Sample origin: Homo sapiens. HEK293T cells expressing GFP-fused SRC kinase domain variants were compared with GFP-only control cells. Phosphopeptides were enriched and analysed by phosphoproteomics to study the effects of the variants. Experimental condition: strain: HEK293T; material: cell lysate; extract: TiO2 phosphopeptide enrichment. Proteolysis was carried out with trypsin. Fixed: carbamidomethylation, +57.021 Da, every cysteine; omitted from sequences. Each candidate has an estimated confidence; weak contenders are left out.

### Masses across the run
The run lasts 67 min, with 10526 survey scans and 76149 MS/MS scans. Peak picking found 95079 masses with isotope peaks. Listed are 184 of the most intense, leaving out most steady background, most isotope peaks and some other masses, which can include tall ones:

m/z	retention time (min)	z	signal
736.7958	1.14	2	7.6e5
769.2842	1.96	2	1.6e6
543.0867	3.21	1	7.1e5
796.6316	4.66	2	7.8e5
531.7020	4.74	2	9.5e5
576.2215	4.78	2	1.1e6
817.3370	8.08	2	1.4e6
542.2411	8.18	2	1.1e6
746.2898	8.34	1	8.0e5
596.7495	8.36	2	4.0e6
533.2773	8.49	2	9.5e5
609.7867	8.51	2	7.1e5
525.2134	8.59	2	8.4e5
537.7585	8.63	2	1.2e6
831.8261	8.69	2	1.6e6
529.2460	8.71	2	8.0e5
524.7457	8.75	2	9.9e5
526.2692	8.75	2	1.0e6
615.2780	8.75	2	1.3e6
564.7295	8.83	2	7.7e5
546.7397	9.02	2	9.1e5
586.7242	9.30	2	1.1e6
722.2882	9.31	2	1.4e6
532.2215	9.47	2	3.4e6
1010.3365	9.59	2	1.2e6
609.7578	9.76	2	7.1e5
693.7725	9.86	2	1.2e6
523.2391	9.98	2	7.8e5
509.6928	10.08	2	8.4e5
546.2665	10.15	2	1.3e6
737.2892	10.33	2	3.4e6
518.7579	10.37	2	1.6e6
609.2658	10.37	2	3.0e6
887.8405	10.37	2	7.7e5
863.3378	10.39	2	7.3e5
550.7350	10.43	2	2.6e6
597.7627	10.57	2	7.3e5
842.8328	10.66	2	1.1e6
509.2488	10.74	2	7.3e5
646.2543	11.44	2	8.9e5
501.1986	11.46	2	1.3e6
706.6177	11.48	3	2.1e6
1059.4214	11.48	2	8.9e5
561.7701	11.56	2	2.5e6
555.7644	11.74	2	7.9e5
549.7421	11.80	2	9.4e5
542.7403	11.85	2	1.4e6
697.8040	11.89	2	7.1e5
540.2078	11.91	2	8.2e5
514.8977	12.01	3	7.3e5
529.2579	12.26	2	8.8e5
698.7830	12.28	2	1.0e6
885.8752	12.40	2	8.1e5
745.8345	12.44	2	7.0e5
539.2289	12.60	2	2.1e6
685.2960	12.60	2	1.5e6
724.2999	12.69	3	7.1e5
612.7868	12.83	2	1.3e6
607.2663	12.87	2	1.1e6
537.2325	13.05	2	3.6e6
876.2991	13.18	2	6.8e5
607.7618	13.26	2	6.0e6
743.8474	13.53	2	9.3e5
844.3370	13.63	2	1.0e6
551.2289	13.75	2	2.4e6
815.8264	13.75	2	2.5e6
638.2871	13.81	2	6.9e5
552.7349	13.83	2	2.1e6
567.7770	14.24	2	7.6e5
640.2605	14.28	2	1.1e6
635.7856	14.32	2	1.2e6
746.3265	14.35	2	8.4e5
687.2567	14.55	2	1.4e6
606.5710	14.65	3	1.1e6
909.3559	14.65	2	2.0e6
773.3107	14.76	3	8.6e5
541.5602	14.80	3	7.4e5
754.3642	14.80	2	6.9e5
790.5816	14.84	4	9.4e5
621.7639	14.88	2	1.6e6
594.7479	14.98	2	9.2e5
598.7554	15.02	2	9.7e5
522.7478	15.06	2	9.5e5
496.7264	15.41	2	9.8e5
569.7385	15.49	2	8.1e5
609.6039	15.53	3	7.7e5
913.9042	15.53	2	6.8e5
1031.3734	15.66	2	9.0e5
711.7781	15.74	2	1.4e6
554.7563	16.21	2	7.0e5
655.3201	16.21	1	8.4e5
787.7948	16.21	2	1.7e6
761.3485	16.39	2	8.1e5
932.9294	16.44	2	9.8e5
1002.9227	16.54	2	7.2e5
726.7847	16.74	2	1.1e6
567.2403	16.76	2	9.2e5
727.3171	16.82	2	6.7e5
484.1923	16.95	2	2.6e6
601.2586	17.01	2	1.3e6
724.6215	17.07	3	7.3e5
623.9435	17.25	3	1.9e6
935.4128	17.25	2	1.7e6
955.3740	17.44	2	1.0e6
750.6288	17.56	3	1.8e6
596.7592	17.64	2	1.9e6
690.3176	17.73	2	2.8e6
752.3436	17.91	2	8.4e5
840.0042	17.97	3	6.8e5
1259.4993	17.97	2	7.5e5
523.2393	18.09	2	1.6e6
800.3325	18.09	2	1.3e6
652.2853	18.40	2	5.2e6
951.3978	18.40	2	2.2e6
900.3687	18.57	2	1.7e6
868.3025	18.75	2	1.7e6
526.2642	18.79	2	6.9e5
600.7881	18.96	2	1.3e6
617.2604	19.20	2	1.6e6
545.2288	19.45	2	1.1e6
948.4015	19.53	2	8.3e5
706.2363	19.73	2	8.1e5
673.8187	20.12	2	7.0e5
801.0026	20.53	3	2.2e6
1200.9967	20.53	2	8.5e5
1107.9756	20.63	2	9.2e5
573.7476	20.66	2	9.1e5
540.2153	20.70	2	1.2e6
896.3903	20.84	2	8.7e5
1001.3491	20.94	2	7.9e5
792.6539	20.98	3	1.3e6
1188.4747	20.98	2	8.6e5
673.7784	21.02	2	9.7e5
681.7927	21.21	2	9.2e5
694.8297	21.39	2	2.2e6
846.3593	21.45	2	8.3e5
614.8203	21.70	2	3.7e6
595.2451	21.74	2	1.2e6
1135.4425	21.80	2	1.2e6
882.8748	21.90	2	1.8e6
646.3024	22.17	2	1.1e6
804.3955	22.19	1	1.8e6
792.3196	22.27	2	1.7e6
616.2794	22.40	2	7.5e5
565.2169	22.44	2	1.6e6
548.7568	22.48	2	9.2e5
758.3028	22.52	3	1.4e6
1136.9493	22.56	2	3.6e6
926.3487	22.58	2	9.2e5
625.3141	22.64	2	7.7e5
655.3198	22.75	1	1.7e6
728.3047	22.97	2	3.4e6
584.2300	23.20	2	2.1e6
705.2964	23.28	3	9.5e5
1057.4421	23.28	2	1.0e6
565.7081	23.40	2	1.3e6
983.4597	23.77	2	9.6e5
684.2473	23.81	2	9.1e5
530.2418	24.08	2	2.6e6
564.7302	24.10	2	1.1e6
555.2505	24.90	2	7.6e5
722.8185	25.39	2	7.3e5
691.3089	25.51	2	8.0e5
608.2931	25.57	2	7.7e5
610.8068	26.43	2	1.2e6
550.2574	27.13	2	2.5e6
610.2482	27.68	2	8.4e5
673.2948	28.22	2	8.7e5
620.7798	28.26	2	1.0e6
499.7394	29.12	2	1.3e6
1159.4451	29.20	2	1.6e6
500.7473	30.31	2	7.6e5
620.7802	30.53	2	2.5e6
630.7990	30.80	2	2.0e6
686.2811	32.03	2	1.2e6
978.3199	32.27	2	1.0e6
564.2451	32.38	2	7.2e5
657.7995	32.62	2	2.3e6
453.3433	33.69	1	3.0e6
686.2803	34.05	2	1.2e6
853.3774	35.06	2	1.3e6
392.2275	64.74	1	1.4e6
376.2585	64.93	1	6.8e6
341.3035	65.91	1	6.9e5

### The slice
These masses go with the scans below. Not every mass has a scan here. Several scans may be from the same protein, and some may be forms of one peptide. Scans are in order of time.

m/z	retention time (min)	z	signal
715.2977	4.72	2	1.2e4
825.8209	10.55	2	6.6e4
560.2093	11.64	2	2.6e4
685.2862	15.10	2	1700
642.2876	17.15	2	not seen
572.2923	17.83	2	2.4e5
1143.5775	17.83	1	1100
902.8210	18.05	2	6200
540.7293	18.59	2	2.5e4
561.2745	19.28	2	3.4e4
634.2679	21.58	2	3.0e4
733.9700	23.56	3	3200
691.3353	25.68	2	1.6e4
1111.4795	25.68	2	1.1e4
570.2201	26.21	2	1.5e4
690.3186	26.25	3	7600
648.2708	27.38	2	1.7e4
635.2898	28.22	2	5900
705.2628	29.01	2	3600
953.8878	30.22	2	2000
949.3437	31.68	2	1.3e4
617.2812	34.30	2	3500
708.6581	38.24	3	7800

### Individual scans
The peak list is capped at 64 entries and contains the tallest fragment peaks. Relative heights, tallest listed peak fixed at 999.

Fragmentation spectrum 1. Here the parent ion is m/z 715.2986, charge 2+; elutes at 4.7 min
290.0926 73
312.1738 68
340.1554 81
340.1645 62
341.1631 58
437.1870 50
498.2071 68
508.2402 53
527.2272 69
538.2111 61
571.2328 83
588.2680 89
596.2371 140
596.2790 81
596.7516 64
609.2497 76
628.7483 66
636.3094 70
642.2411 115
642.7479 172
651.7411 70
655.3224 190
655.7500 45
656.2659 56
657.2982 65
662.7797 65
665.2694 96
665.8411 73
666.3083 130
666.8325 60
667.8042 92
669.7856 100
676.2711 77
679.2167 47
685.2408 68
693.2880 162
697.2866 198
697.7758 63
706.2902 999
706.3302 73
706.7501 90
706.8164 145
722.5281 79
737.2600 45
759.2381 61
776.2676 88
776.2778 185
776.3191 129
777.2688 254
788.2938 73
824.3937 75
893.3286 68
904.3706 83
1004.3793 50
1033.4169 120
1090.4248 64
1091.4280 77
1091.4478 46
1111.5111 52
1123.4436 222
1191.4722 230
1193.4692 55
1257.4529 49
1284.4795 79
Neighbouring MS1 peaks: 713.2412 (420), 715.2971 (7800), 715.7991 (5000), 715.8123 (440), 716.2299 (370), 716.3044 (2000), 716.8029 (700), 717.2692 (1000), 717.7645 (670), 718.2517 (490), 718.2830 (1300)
Rank 1: THTGEKPY[Phospho]ECK, 0.99
Protein: Zinc finger protein 121 (ZNF121, P58317) (or a close relative)
Explained peaks: b3 at 340.1645; y9 2+ at 596.2371; b6-H2O at 636.3094; b10 2+ at 642.2411; b10 2+ isotope at 642.7479; y10-NH3 2+ at 656.2659; parent-H3PO4 2+ at 666.3083; y4 at 679.2167; parent-H2O 2+ at 706.2902; y5-NH3 at 759.2381; y5 at 776.2676; y6 at 904.3706; y7 at 1033.4169; y8 at 1090.4248; y8 isotope at 1091.4280; b9 at 1123.4436; y9 at 1191.4722

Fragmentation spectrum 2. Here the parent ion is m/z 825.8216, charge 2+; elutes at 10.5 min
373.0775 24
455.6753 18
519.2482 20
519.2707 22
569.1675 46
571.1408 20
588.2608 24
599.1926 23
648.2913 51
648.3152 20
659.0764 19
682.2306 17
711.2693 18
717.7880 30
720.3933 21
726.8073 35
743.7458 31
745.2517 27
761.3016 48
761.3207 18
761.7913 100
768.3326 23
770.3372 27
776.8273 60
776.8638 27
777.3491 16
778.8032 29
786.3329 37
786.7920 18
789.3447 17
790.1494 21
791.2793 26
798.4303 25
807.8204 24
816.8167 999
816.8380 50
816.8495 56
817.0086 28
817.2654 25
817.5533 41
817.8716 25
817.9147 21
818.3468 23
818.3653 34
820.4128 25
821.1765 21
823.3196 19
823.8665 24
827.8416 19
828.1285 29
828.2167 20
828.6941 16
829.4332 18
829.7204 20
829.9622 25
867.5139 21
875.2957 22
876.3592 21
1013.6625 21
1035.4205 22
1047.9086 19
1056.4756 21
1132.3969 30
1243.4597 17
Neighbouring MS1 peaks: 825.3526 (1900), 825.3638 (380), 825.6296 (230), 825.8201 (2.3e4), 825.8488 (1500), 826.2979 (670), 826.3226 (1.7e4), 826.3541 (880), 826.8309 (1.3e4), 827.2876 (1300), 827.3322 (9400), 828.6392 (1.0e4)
Rank 1: ESRY[Phospho]EEEEEQSR, 0.95
Protein: FACT complex subunit SPT16 (SUPT16H, Q9Y5B9)
Explained peaks: internal Y[Phospho]E at 373.0775; y4 at 519.2482; b4-NH3 at 599.1926; y5 at 648.2913; y10 2+ at 717.7880; b5 at 745.2517; y11 2+ at 761.3016; parent-H3PO4 2+ at 776.8273; y6 at 777.3491; parent-H2O 2+ at 816.8167; y8 at 1035.4205; b8 at 1132.3969

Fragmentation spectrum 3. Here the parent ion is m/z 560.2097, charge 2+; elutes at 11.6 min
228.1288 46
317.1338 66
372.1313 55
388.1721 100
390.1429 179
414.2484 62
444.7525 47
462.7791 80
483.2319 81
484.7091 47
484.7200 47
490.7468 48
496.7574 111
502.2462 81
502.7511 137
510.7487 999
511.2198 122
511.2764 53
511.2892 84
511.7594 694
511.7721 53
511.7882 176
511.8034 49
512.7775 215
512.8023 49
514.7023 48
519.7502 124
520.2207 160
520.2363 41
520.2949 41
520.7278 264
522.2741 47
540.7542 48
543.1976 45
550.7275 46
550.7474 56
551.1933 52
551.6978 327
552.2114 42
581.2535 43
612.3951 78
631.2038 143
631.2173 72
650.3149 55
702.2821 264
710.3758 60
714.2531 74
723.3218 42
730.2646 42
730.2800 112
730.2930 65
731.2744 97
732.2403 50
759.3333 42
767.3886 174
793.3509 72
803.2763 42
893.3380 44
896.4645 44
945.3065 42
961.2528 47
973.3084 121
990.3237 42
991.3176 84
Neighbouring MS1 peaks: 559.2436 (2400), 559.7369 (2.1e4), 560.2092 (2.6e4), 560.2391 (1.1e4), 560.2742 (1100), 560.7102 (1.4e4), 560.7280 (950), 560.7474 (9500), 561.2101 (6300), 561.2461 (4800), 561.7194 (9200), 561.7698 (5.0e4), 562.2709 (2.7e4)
Rank 1: RCAY[Phospho]VY[Phospho]K, 0.99
Protein: Large ribosomal subunit protein eL33 (RPL35A, P18077)
Explained peaks: b2 at 317.1338; y2-H2O at 372.1313; b3 at 388.1721; y2 at 390.1429; parent-H3PO4 2+ at 511.2198; parent-H2O 2+ at 551.1933; parent-NH3 2+ at 551.6978; b4 at 631.2038; a5 at 702.2821; b5 at 730.2800; y4 at 732.2403; y5 at 803.2763; a6 at 945.3065; b6 at 973.3084

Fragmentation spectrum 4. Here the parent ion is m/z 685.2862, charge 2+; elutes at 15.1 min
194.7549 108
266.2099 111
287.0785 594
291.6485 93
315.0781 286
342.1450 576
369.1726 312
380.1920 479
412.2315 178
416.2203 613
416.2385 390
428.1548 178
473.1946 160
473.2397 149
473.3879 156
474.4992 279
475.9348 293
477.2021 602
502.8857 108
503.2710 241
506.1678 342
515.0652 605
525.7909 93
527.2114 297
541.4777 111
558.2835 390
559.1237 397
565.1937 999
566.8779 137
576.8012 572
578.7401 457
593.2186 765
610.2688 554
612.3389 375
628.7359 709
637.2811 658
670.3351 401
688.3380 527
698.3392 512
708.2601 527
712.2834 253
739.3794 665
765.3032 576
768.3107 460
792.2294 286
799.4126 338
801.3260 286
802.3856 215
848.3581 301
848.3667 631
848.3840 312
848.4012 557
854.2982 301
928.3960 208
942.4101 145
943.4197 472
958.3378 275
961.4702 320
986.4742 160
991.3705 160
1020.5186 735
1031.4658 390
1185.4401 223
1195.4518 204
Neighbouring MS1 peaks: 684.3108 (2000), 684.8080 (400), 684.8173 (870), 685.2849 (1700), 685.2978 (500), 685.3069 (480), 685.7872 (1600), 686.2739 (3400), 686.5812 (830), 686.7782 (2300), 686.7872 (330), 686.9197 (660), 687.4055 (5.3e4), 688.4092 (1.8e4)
Rank 1: LAY[Phospho]Y[Phospho]STVQHK, 0.85 / LAY[Phospho]YS[Phospho]TVQHK, 0.05
Protein: 4'-phosphopantetheine phosphatase (PANK4, Q9NVE7)
Explained peaks, assuming the first: y3 at 412.2315; b3 at 428.1548; y8 2+ at 593.2186; y5 at 612.3389; y9 2+ at 628.7359; y7 at 942.4101; b7 at 958.3378; y8 at 1185.4401

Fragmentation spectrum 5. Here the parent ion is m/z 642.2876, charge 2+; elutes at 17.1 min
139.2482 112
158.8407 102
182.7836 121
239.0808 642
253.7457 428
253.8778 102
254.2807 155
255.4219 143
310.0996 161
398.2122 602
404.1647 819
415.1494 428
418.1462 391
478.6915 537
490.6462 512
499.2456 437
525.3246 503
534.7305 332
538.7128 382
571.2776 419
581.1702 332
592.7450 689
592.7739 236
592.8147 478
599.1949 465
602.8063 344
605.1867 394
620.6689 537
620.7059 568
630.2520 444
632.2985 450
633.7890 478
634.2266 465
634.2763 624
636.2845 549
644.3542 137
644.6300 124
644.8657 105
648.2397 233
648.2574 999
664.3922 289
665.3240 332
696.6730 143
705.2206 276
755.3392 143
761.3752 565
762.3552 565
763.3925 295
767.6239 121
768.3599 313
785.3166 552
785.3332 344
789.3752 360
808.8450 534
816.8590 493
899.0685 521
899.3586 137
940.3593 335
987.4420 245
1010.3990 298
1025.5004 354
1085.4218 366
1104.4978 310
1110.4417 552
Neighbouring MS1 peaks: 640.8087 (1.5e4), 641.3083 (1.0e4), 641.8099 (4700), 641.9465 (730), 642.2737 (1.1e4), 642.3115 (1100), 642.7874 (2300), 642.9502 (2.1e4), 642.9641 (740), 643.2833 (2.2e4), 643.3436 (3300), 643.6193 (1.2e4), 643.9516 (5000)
Rank 1: VVEGNHMVY[Phospho]R, 0.99
Protein: Cytohesin-2 (CYTH2, Q99418)
Explained peaks: y2 at 418.1462; y7 2+ at 478.6915; b5 at 499.2456; y9 2+ at 592.7450; y4 at 648.2574; y5 at 785.3166; y6 at 899.3586; y8 at 1085.4218

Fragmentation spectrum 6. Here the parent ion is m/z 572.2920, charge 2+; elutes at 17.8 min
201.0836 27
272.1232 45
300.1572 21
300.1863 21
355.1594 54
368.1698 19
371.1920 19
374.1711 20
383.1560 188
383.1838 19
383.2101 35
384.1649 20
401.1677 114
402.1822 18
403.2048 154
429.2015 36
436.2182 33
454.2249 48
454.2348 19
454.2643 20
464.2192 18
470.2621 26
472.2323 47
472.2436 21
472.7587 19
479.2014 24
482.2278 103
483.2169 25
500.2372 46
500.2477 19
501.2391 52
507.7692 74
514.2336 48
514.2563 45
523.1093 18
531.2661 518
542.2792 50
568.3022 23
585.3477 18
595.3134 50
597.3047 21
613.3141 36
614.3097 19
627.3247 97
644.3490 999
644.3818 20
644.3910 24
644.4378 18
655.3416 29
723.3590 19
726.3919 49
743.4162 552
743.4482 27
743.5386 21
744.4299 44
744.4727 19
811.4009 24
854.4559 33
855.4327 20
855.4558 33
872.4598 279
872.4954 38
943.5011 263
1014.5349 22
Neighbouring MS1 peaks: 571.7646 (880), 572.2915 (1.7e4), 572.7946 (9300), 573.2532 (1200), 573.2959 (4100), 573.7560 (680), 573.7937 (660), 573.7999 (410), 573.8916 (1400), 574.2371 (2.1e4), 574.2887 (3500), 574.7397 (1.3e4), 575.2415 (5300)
Rank 1: EAAEVLQNNR, 0.99
Protein: NEDD8-conjugating enzyme Ubc12 (UBE2M, P61081)
Explained peaks: b2 at 201.0836; b3 at 272.1232; internal AEV at 300.1572; internal AAEV at 371.1920; b4-H2O at 383.1560; b4 at 401.1677; y3 at 403.2048; internal EVLQ at 470.2621; y8 2+ at 472.2436; b5-H2O at 482.2278; b5 at 500.2372; y9 2+ at 507.7692; y4-NH3 at 514.2336; y4 at 531.2661; b6-H2O at 595.3134; b6 at 613.3141; y5-NH3 at 627.3247; y5 at 644.3490; b7-H2O at 723.3590; y6-NH3 at 726.3919; y6 at 743.4162; y7-H2O at 854.4559; b8 at 855.4327; y7-H2O isotope at 855.4558; y7 at 872.4598; y8 at 943.5011; y9 at 1014.5349

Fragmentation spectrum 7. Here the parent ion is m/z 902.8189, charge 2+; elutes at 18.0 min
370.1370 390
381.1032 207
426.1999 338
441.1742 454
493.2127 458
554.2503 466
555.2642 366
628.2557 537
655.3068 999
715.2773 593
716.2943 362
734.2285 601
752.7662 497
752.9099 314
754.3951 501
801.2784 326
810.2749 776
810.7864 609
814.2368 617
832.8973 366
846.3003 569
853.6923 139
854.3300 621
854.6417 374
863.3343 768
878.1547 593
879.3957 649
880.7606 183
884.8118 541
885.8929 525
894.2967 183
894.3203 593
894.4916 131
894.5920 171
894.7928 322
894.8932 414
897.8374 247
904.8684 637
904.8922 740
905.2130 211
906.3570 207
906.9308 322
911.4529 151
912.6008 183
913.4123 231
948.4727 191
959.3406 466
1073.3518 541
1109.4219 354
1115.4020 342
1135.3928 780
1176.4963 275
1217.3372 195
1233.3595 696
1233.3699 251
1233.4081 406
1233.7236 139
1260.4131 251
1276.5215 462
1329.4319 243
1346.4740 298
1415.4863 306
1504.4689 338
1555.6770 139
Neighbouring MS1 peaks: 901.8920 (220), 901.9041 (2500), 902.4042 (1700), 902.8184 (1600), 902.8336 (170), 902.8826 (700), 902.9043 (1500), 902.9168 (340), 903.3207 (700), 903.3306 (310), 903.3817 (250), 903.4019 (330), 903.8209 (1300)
Rank 1: NADGTICY[Phospho]DSTHY[Phospho]K, 0.80 / NADGTICY[Phospho]DS[Phospho]THYK, 0.05 / NADGTICYDS[Phospho]THY[Phospho]K, 0.05
Protein: Aldo-keto reductase family 1 member A1 (AKR1A1, P14550)
Explained peaks, assuming the first: b5-H2O at 441.1742; b6-H2O at 554.2503; y4 at 628.2557; y5 at 715.2773; y11 2+ at 752.7662; y12-H2O 2+ at 801.2784; y12 2+ at 810.2749; parent-NH3 2+ at 894.2967; y7 at 1073.3518; y8 at 1233.3699; b11-H2O at 1260.4131; y9-NH3 at 1329.4319; y9 at 1346.4740; b12 at 1415.4863

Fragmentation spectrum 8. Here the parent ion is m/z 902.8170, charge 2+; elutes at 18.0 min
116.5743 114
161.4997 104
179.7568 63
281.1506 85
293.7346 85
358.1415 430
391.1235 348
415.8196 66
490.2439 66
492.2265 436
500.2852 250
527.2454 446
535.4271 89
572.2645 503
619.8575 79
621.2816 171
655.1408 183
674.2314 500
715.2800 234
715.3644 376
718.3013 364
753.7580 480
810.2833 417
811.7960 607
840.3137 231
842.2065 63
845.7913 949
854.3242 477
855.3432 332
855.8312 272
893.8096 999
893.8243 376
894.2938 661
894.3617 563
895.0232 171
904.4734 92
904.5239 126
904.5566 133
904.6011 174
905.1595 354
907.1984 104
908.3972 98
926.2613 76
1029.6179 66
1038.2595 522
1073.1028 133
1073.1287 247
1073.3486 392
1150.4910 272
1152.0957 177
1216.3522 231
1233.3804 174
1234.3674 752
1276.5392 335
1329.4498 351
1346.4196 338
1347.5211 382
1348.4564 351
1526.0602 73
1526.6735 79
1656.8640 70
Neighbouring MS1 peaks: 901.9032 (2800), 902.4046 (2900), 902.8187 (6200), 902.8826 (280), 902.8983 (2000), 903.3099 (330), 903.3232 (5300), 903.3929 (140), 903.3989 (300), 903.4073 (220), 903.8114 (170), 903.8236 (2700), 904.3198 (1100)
Rank 1: NADGTICY[Phospho]DSTHY[Phospho]K, 0.90
Protein: Aldo-keto reductase family 1 member A1 (AKR1A1, P14550)
Explained peaks: b4 at 358.1415; b6 at 572.2645; y5 at 715.2800; y12 2+ at 810.2833; y13 2+ at 845.7913; parent-H2O 2+ at 893.8096; parent-NH3 2+ at 894.2938; y7 at 1073.3486; y8-NH3 at 1216.3522; y8 at 1233.3804; y9-NH3 at 1329.4498

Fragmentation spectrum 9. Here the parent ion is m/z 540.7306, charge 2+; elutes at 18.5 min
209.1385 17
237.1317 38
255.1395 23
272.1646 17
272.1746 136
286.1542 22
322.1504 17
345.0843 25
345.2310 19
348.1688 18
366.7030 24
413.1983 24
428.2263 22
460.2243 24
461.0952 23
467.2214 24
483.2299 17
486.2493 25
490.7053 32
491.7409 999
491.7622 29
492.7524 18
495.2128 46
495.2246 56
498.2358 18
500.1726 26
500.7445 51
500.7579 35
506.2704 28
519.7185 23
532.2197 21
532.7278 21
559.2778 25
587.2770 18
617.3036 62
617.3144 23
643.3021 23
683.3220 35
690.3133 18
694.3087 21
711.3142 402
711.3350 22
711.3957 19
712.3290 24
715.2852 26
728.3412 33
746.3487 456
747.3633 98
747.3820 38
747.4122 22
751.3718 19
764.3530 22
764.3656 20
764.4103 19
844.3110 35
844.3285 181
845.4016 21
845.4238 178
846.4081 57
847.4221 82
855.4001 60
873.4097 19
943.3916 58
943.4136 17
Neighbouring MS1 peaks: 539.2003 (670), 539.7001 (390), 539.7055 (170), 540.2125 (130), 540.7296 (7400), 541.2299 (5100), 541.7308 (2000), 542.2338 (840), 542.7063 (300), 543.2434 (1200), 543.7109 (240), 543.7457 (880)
Rank 1: HVEEFS[Phospho]PR, 0.99
Protein: DNA replication licensing factor MCM6 (MCM6, Q14566)
Explained peaks: a2 at 209.1385; b2 at 237.1317; y2 at 272.1746; b3-H2O at 348.1688; parent-H3PO4 2+ at 491.7409; b4 at 495.2246; parent-NH3 2+ at 532.2197; y5-H3PO4 at 617.3036; b6-H3PO4 at 711.3142; y5 at 715.2852; y6-H3PO4 at 746.3487; y6 at 844.3285; y7-H3PO4 at 845.4238; y7 at 943.3916

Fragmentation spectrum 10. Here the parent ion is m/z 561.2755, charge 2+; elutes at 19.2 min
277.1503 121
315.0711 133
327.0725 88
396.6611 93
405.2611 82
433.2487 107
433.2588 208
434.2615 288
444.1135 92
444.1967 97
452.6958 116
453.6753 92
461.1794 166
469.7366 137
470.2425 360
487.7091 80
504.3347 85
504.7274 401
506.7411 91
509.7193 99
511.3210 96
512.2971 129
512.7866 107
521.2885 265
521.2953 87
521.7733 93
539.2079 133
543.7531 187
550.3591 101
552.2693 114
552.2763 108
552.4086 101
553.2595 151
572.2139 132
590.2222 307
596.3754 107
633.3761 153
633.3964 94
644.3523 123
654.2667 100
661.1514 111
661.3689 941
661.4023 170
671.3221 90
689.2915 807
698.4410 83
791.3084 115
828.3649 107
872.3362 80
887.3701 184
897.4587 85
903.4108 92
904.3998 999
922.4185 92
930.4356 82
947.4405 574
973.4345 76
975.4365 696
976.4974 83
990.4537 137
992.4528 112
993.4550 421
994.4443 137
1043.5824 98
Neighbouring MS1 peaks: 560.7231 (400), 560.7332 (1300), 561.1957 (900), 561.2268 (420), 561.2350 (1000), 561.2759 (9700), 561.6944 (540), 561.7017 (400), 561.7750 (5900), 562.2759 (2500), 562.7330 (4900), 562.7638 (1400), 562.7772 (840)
Rank 1: LYRVEY[Phospho]AK, 0.99
Protein: Poly [ADP-ribose] polymerase 1 (PARP1, P09874)
Explained peaks: b2 at 277.1503; a3 at 405.2611; b3 at 433.2588; internal EY[Phospho]A at 444.1135; b6-NH3 2+ at 444.1967; b6 2+ at 452.6958; y3 at 461.1794; y7 2+ at 504.7274; parent-H2O 2+ at 552.2693; y4-H2O at 572.2139; y4 at 590.2222; a5 at 633.3761; b5-NH3 at 644.3523; b5 at 661.3689; y5 at 689.2915; y6-NH3 at 828.3649; b6-NH3 at 887.3701; b6 at 904.3998; a7 at 947.4405; b7 at 975.4365; y7-H2O at 990.4537

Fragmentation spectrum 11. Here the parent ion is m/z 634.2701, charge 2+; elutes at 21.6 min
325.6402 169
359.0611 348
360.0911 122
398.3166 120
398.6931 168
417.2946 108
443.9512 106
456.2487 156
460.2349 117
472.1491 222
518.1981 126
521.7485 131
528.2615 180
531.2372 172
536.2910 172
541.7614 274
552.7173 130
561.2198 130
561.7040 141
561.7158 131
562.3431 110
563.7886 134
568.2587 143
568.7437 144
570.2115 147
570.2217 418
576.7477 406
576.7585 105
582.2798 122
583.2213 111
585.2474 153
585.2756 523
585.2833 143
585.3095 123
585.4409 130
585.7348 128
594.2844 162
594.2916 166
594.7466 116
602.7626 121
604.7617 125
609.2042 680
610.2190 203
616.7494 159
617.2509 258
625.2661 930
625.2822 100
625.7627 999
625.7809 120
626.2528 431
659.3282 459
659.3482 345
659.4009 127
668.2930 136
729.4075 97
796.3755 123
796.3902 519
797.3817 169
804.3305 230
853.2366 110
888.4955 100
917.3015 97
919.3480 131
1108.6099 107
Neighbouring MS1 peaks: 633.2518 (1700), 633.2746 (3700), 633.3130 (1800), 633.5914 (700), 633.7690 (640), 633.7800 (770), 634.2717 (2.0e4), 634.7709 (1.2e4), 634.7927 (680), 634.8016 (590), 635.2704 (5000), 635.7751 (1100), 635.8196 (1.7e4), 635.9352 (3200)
Rank 1: DY[Phospho]LHY[Phospho]IRK, 0.99
Protein: Small ribosomal subunit protein uS17 (RPS11, P62280)
Explained peaks: b2 at 359.0611; y5 2+ at 398.6931; b3 at 472.1491; b7 2+ at 561.2198; y7 2+ at 576.7585; parent-H3PO4 2+ at 585.2756; b4 at 609.2042; parent-H2O 2+ at 625.2661; parent-NH3 2+ at 625.7627; y4 at 659.3282; y5 at 796.3902

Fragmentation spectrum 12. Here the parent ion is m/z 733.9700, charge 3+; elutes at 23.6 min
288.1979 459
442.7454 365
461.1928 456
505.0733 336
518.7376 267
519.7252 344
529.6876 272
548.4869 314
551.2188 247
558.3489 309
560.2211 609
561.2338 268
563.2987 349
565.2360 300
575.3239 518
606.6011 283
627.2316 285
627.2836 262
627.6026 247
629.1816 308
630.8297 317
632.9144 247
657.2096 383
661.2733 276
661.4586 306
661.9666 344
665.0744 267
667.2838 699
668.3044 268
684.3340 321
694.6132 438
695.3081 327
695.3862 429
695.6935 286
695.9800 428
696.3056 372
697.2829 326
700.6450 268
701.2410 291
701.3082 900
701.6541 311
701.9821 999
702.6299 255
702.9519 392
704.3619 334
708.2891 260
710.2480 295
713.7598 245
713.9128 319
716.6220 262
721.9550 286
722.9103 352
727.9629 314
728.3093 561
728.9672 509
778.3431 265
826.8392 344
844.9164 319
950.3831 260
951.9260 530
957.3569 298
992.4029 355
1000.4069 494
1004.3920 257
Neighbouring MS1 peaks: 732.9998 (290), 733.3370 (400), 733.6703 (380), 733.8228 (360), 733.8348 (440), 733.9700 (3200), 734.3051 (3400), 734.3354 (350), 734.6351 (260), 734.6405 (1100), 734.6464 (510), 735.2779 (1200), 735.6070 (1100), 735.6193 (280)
Rank 1: AETNS[Phospho]RVSGVDGY[Phospho]ETEGIR, 0.40 / AETNSRVS[Phospho]GVDGY[Phospho]ETEGIR, 0.25 / AET[Phospho]NSRVSGVDGY[Phospho]ETEGIR, 0.15 / anything else, 0.20
Protein: DNA replication licensing factor MCM6 (MCM6, Q14566)
Explained peaks, assuming the first: y2 at 288.1979; y9-H2O 2+ at 551.2188; y9 2+ at 560.2211; y5 at 575.3239; parent-H3PO4 3+ at 701.3082; y6 at 704.3619; parent-H2O 3+ at 727.9629; y17 2+ at 1000.4069; y8 at 1004.3920

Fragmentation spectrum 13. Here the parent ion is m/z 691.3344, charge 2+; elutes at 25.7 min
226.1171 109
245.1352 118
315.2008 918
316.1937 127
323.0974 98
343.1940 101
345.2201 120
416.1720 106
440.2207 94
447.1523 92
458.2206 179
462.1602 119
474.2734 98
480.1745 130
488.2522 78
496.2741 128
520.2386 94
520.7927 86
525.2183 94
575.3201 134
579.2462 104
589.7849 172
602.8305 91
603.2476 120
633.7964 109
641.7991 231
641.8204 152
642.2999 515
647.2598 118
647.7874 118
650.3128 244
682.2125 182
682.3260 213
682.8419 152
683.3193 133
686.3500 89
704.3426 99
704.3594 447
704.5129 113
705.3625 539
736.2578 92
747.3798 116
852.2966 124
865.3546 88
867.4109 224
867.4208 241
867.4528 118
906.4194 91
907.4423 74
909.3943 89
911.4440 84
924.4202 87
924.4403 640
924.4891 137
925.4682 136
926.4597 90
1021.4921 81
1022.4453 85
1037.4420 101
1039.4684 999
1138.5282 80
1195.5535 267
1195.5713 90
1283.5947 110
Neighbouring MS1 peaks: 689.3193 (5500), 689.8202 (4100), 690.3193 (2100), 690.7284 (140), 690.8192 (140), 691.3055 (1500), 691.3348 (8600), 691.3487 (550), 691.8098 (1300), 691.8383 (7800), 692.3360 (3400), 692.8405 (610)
Rank 1: VSGVDGYETEGIR, 0.99
Protein: DNA replication licensing factor MCM6 (MCM6, Q14566)
Explained peaks: b3-H2O at 226.1171; a4 at 315.2008; b4 at 343.1940; y3 at 345.2201; b5-H2O at 440.2207; b5 at 458.2206; y4 at 474.2734; y9 2+ at 520.2386; y5 at 575.3201; y12 2+ at 641.7991; parent-H2O 2+ at 682.3260; y6-H2O at 686.3500; y6 at 704.3594; y7 at 867.4208; y8-H2O at 906.4194; y8 at 924.4403; y9-NH3 at 1022.4453; b10 at 1037.4420; y9 at 1039.4684; y10 at 1138.5282; y11 at 1195.5535

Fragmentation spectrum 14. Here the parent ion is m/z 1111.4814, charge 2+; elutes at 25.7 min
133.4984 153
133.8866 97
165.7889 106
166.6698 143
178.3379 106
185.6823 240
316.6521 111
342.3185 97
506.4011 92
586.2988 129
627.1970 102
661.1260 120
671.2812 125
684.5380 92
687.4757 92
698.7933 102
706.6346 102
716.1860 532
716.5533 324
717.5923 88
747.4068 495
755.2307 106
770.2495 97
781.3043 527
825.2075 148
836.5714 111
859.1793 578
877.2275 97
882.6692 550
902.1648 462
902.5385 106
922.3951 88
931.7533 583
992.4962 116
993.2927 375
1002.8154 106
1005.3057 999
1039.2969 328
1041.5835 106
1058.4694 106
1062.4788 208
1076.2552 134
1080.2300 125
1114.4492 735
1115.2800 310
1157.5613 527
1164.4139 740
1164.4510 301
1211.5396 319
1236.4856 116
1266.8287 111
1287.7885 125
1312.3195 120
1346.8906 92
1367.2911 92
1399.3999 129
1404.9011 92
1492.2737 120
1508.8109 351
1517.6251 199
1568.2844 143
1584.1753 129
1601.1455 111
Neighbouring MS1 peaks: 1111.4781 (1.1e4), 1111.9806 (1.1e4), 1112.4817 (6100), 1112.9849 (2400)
Rank 1: unidentified

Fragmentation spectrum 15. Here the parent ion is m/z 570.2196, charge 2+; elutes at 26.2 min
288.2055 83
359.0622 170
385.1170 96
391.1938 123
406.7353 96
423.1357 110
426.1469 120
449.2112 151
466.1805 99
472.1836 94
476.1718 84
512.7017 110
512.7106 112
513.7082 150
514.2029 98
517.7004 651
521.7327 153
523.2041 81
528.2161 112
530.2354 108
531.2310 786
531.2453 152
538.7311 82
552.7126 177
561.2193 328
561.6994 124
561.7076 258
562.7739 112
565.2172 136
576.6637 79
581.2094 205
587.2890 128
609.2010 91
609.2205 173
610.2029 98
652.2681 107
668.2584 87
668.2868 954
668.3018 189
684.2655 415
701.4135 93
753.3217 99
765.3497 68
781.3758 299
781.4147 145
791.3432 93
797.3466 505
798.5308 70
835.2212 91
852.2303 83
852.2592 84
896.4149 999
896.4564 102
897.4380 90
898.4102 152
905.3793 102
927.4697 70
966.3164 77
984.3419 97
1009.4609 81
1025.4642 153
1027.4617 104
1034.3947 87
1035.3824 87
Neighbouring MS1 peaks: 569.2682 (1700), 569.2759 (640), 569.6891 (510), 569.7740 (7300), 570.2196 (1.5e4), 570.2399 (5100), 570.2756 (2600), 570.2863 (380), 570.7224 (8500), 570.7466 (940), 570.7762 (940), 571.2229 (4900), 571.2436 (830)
Compared with scan 11, this peptide measures about 128.10 Da lighter. Recurring here: that scan's b2 and b4. Shifted by that mass, divided by the ion's charge: scan 11's y4 to 531.2310 (y3 here), y5 to 668.2868 (y4 here), y7 2+ to 512.7106 (y6 2+ here).
Rank 1: DY[Phospho]LHY[Phospho]IR, 0.99
Protein: Small ribosomal subunit protein uS17 (RPS11, P62280)
Explained peaks: y2 at 288.2055; b2 at 359.0622; y5 2+ at 391.1938; y6 2+ at 512.7106; y3-NH3 at 514.2029; y3 at 531.2310; parent-H2O 2+ at 561.2193; parent-NH3 2+ at 561.7076; a4 at 581.2094; b4 at 609.2010; y4 at 668.2868; y5 at 781.3758; b5 at 852.2303

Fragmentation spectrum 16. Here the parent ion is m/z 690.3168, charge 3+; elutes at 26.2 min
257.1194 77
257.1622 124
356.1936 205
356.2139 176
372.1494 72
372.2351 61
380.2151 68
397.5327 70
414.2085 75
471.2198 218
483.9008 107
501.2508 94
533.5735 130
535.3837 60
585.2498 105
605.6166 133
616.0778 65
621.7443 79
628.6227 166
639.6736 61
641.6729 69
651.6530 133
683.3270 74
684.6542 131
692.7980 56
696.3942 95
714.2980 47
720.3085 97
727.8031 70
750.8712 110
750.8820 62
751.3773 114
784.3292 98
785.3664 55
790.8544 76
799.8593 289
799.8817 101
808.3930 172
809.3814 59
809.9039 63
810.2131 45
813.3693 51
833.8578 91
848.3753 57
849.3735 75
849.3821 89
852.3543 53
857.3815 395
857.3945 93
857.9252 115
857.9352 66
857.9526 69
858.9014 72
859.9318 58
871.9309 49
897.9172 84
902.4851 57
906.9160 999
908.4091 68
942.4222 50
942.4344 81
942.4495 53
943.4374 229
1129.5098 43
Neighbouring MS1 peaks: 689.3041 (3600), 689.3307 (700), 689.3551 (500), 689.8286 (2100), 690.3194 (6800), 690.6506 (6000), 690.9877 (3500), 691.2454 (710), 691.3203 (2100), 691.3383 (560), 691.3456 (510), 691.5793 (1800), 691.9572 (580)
Rank 1: GGAAVDPDSGLEHS[Phospho]AHVLEK, 0.90
Protein: Poly [ADP-ribose] polymerase 1 (PARP1, P09874)
Explained peaks: b5 at 356.1936; b6 at 471.2198; y17 3+ at 628.6227; y6 at 696.3942; y14-H3PO4 2+ at 750.8712; y14-H3PO4 2+ isotope at 751.3773; y14-H2O 2+ at 790.8544; y14 2+ at 799.8593; y15-H3PO4 2+ at 808.3930; y15-H2O 2+ at 848.3753; y15 2+ at 857.3815; y16-H3PO4 2+ at 857.9252; y16-H2O 2+ at 897.9172; y8-H3PO4 at 902.4851; y16 2+ at 906.9160; y17 2+ at 942.4344; y9 at 1129.5098

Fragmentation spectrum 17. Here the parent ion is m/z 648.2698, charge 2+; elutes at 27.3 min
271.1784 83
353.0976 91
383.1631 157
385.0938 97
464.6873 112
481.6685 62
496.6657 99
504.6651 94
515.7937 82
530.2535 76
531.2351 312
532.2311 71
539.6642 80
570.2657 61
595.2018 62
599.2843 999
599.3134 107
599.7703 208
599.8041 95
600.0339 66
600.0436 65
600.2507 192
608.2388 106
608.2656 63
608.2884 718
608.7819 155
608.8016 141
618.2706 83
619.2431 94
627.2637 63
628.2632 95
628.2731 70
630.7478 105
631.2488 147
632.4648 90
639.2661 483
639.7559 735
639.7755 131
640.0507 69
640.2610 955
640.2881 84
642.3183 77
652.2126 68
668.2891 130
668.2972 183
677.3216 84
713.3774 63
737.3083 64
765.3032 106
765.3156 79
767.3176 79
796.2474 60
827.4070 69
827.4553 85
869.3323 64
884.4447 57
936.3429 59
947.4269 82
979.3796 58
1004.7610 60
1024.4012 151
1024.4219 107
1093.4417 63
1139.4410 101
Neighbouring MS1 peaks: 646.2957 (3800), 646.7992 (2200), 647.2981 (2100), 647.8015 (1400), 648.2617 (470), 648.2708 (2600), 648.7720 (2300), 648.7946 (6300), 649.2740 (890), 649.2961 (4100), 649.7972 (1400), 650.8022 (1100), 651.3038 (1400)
Compared with scan 15, this peptide measures about 156.10 Da heavier. The peaks in common include that scan's y3 and y4. Moved by the same mass: scan 15's b4 to 765.3032 (b5 here).
Rank 1: RDY[Phospho]LHY[Phospho]IR, 0.98
Protein: Small ribosomal subunit protein uS17 (RPS11, P62280)
Explained peaks: y2-NH3 at 271.1784; b5 2+ at 383.1631; b6 2+ at 504.6651; y3 at 531.2351; parent-H3PO4 2+ at 599.2843; parent-H2O 2+ at 639.2661; parent-NH3 2+ at 639.7559; parent-NH3 2+ isotope at 640.2610; y4 at 668.2891; a5 at 737.3083; b5 at 765.3032; y6 at 1024.4012; y7 at 1139.4410

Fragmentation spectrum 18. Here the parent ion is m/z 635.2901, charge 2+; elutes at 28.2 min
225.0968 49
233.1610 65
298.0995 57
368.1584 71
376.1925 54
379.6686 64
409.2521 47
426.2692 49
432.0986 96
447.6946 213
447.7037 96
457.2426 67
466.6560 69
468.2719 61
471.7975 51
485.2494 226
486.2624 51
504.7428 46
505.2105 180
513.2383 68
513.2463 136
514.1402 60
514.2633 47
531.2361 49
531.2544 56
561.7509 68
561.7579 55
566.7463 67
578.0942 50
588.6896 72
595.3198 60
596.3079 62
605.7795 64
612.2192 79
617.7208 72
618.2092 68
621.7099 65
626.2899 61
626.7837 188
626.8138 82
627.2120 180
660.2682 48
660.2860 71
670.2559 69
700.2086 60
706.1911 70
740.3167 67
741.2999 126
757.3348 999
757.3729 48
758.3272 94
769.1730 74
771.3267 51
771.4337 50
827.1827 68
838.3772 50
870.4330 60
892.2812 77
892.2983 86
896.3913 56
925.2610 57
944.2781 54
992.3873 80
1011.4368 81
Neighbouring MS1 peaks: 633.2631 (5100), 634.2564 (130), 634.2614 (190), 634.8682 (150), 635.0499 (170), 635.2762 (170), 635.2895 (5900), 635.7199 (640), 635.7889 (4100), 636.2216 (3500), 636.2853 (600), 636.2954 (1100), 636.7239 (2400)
Rank 1: FLDHPEIY[Phospho]R, 0.99
Protein: Paired amphipathic helix protein Sin3b (SIN3B, O75182)
Explained peaks: a2 at 233.1610; b3 at 376.1925; y6 2+ at 447.6946; a4 at 485.2494; y7 2+ at 505.2105; b4 at 513.2463; y3 at 531.2361; y8 2+ at 561.7509; parent-H2O 2+ at 626.2899; parent-NH3 2+ at 626.7837; y4 at 660.2682; y5 at 757.3348; y7-NH3 at 992.3873

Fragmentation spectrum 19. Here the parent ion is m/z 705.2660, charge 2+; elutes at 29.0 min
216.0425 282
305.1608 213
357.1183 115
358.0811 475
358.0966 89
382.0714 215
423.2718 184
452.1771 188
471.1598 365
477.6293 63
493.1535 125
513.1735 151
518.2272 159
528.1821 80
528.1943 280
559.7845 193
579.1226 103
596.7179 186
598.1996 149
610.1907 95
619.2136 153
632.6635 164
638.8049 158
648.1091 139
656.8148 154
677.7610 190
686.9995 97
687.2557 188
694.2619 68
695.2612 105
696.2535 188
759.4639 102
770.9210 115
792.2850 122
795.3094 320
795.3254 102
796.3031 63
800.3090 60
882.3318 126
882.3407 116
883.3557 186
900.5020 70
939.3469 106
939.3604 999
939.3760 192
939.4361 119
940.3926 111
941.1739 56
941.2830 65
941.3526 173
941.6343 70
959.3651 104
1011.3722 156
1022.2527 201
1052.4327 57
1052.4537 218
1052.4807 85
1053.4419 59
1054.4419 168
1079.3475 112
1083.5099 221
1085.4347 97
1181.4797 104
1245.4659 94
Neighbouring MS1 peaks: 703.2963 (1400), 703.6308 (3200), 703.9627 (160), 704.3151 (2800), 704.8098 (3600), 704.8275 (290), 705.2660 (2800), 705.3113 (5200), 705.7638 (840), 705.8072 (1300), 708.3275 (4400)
Rank 1: GGY[Phospho]IGSTY[Phospho]FER, 0.99
Protein: NEDD8-conjugating enzyme Ubc12 (UBE2M, P61081)
Explained peaks: immonium Y(ph) at 216.0425; b3 at 358.0811; b4 at 471.1598; b5 at 528.1821; y4 at 694.2619; parent-H2O 2+ at 696.2535; y5 at 795.3094; y6 at 882.3407; y7 at 939.3604; b8-H2O at 941.2830; y8 at 1052.4537

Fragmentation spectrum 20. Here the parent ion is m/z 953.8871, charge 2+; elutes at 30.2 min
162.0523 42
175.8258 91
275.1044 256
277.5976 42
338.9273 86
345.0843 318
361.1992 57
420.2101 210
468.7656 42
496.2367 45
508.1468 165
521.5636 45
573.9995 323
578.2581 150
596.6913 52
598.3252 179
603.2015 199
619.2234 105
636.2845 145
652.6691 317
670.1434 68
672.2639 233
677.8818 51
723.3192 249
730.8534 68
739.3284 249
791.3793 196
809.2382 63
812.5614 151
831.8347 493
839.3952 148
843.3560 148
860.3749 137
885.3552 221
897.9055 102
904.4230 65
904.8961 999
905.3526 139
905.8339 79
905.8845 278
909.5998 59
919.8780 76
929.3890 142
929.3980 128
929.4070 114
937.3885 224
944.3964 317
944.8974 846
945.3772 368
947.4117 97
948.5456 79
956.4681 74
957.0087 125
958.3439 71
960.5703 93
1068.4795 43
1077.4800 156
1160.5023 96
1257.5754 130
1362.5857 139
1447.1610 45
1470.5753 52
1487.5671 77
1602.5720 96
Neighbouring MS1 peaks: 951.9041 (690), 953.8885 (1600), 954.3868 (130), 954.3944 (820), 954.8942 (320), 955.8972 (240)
Rank 1: HCGYTQLS[Phospho]PFSEDSAK, 0.95
Protein: Ubiquitin carboxyl-terminal hydrolase 54 (USP54, Q70EL1)
Explained peaks: y4 at 420.2101; b5 at 619.2234; y6 at 636.2845; b15-H3PO4 2+ at 831.8347; b7-NH3 at 843.3560; b7 at 860.3749; y15 2+ at 885.3552; parent-H3PO4 2+ at 904.8961; b8-H3PO4 at 929.3890; parent-H2O 2+ at 944.8974; parent-NH3 2+ at 945.3772; y10 at 1160.5023; b12 at 1487.5671; b13 at 1602.5720

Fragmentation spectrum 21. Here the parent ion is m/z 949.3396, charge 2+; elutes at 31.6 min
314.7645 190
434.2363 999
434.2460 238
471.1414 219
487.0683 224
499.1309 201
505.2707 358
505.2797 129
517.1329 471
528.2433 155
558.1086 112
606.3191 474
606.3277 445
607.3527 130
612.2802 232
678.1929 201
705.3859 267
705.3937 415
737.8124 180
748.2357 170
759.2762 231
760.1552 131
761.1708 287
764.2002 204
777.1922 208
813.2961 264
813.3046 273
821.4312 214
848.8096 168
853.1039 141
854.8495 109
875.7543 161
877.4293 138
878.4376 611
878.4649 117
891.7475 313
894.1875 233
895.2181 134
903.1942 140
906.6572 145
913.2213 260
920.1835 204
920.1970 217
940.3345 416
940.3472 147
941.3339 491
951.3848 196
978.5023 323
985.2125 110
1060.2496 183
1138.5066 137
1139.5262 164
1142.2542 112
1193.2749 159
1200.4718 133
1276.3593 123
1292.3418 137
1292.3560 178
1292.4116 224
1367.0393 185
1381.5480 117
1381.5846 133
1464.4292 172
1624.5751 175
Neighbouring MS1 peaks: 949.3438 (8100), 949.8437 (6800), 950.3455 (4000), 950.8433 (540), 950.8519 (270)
Rank 1: SDAY[Phospho]Y[Phospho]CTGDVTAWTK, 0.99
Protein: Poly [ADP-ribose] polymerase 1 (PARP1, P09874)
Explained peaks: y3 at 434.2363; b4-H2O at 499.1309; y4 at 505.2797; b4 at 517.1329; y5 at 606.3277; y6 at 705.3937; b5 at 760.1552; y8 at 877.4293; b6 at 920.1970; parent-H2O 2+ at 940.3345; y9 at 978.5023; b8-H2O at 1060.2496; y10 at 1138.5066; b9 at 1193.2749; b10 at 1292.3560; y11 at 1381.5480; b12 at 1464.4292; y12 at 1624.5751

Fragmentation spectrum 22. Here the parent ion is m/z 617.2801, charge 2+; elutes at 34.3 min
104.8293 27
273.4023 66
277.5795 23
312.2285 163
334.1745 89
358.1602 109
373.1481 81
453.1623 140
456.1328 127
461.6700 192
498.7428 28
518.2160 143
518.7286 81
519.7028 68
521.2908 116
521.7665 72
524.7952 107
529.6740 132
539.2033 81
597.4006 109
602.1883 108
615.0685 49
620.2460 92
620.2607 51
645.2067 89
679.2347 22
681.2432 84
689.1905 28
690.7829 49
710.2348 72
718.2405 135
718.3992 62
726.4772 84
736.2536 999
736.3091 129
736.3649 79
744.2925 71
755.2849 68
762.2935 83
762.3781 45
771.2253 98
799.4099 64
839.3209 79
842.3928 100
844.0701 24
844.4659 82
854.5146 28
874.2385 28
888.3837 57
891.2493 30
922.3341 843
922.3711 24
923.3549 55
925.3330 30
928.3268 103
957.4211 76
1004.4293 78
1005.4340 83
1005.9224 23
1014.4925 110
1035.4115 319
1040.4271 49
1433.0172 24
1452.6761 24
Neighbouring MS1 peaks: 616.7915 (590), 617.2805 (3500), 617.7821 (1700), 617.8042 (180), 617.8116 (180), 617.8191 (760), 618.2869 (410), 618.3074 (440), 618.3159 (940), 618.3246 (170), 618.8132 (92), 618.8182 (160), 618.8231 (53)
Rank 1: VVLWGSDY[Phospho]SK, 0.90
Protein: Echinoderm microtubule-associated protein-like 2 (EML2, O95834)
Explained peaks: b3 at 312.2285; y7-NH3 2+ at 453.1623; y7 2+ at 461.6700; y8 2+ at 518.2160; y5 at 679.2347; y6-H2O at 718.2405; y6 at 736.2536; y7 at 922.3341; y8 at 1035.4115

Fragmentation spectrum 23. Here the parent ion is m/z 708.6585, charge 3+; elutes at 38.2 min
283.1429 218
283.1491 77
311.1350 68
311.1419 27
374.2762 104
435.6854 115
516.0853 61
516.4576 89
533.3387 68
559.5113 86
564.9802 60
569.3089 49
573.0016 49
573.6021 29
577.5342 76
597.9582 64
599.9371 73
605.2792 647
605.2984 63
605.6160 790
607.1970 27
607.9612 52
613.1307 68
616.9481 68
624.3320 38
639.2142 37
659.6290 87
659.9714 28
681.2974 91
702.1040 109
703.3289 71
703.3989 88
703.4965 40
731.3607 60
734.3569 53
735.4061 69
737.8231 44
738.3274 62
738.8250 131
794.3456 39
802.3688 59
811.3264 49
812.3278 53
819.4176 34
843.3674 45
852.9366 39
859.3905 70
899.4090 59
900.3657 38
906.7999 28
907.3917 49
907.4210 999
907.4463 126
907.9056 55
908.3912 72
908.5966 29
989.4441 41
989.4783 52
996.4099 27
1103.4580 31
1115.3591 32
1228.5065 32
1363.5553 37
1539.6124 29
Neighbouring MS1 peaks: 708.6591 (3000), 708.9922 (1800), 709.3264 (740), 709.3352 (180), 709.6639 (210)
Rank 1: FYPLEIDY[Phospho]GQDEEAVKK, 0.90
Protein: Poly [ADP-ribose] polymerase 1 (PARP1, P09874)
Explained peaks: a2 at 283.1429; b2 at 311.1419; y3 at 374.2762; y15 3+ at 605.2792; y15 3+ isotope at 605.6160; y11 2+ at 681.2974; y6 at 703.3989; y12 2+ at 737.8231; y12 2+ isotope at 738.3274; internal PLEIDY[Phospho] at 811.3264; y15 2+ at 907.4210; b16 2+ at 989.4441; b8-H2O at 1103.4580; y10-H2O at 1228.5065

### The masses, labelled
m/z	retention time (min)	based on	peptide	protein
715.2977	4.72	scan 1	THTGEKPY[Phospho]ECK	ZNF121 (or a close relative)
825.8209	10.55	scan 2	ESRY[Phospho]EEEEEQSR	SUPT16H
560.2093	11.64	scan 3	RCAY[Phospho]VY[Phospho]K	RPL35A
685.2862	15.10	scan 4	LAY[Phospho]Y[Phospho]STVQHK (site uncertain)	PANK4
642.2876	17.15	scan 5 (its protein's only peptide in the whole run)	VVEGNHMVY[Phospho]R	CYTH2 (rests on one peptide)
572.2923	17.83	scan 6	EAAEVLQNNR	UBE2M
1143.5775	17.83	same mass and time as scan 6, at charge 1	EAAEVLQNNR	UBE2M
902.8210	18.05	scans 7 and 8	NADGTICY[Phospho]DSTHY[Phospho]K	AKR1A1
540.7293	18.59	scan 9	HVEEFS[Phospho]PR	MCM6
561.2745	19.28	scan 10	LYRVEY[Phospho]AK	PARP1
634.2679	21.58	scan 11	DY[Phospho]LHY[Phospho]IRK	RPS11
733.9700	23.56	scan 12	AETNS[Phospho]RVSGVDGY[Phospho]ETEGIR (site uncertain)	MCM6
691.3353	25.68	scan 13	VSGVDGYETEGIR	MCM6
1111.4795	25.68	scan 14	unassigned	-
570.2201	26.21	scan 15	DY[Phospho]LHY[Phospho]IR	RPS11
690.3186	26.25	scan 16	GGAAVDPDSGLEHS[Phospho]AHVLEK	PARP1
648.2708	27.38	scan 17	RDY[Phospho]LHY[Phospho]IR	RPS11
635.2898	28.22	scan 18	FLDHPEIY[Phospho]R	SIN3B
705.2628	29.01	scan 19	GGY[Phospho]IGSTY[Phospho]FER	UBE2M
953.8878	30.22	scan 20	HCGYTQLS[Phospho]PFSEDSAK	USP54
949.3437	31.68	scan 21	SDAY[Phospho]Y[Phospho]CTGDVTAWTK	PARP1
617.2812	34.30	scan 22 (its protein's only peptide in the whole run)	VVLWGSDY[Phospho]SK	EML2 (rests on one peptide)
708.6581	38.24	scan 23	FYPLEIDY[Phospho]GQDEEAVKK	PARP1

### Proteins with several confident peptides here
- Scans 6 and 19: 2 peptides of NEDD8-conjugating enzyme Ubc12 (UBE2M, P61081). These scans cover residues 148-157 and 170-180 of its 183 residues.
- Scans 9, 12 and 13: 3 peptides of DNA replication licensing factor MCM6 (MCM6, Q14566). These scans cover residues 264-282 and 408-415 of its 821 residues.
- Scans 10, 16, 21 and 23: 4 peptides of Poly [ADP-ribose] polymerase 1 (PARP1, P09874). These scans cover residues 8-15, 306-320, 529-548 and 638-654 of its 1014 residues.
- Scans 11, 15 and 17: 3 peptides of Small ribosomal subunit protein uS17 (RPS11, P62280). These scans cover residues 90-98 of its 158 residues.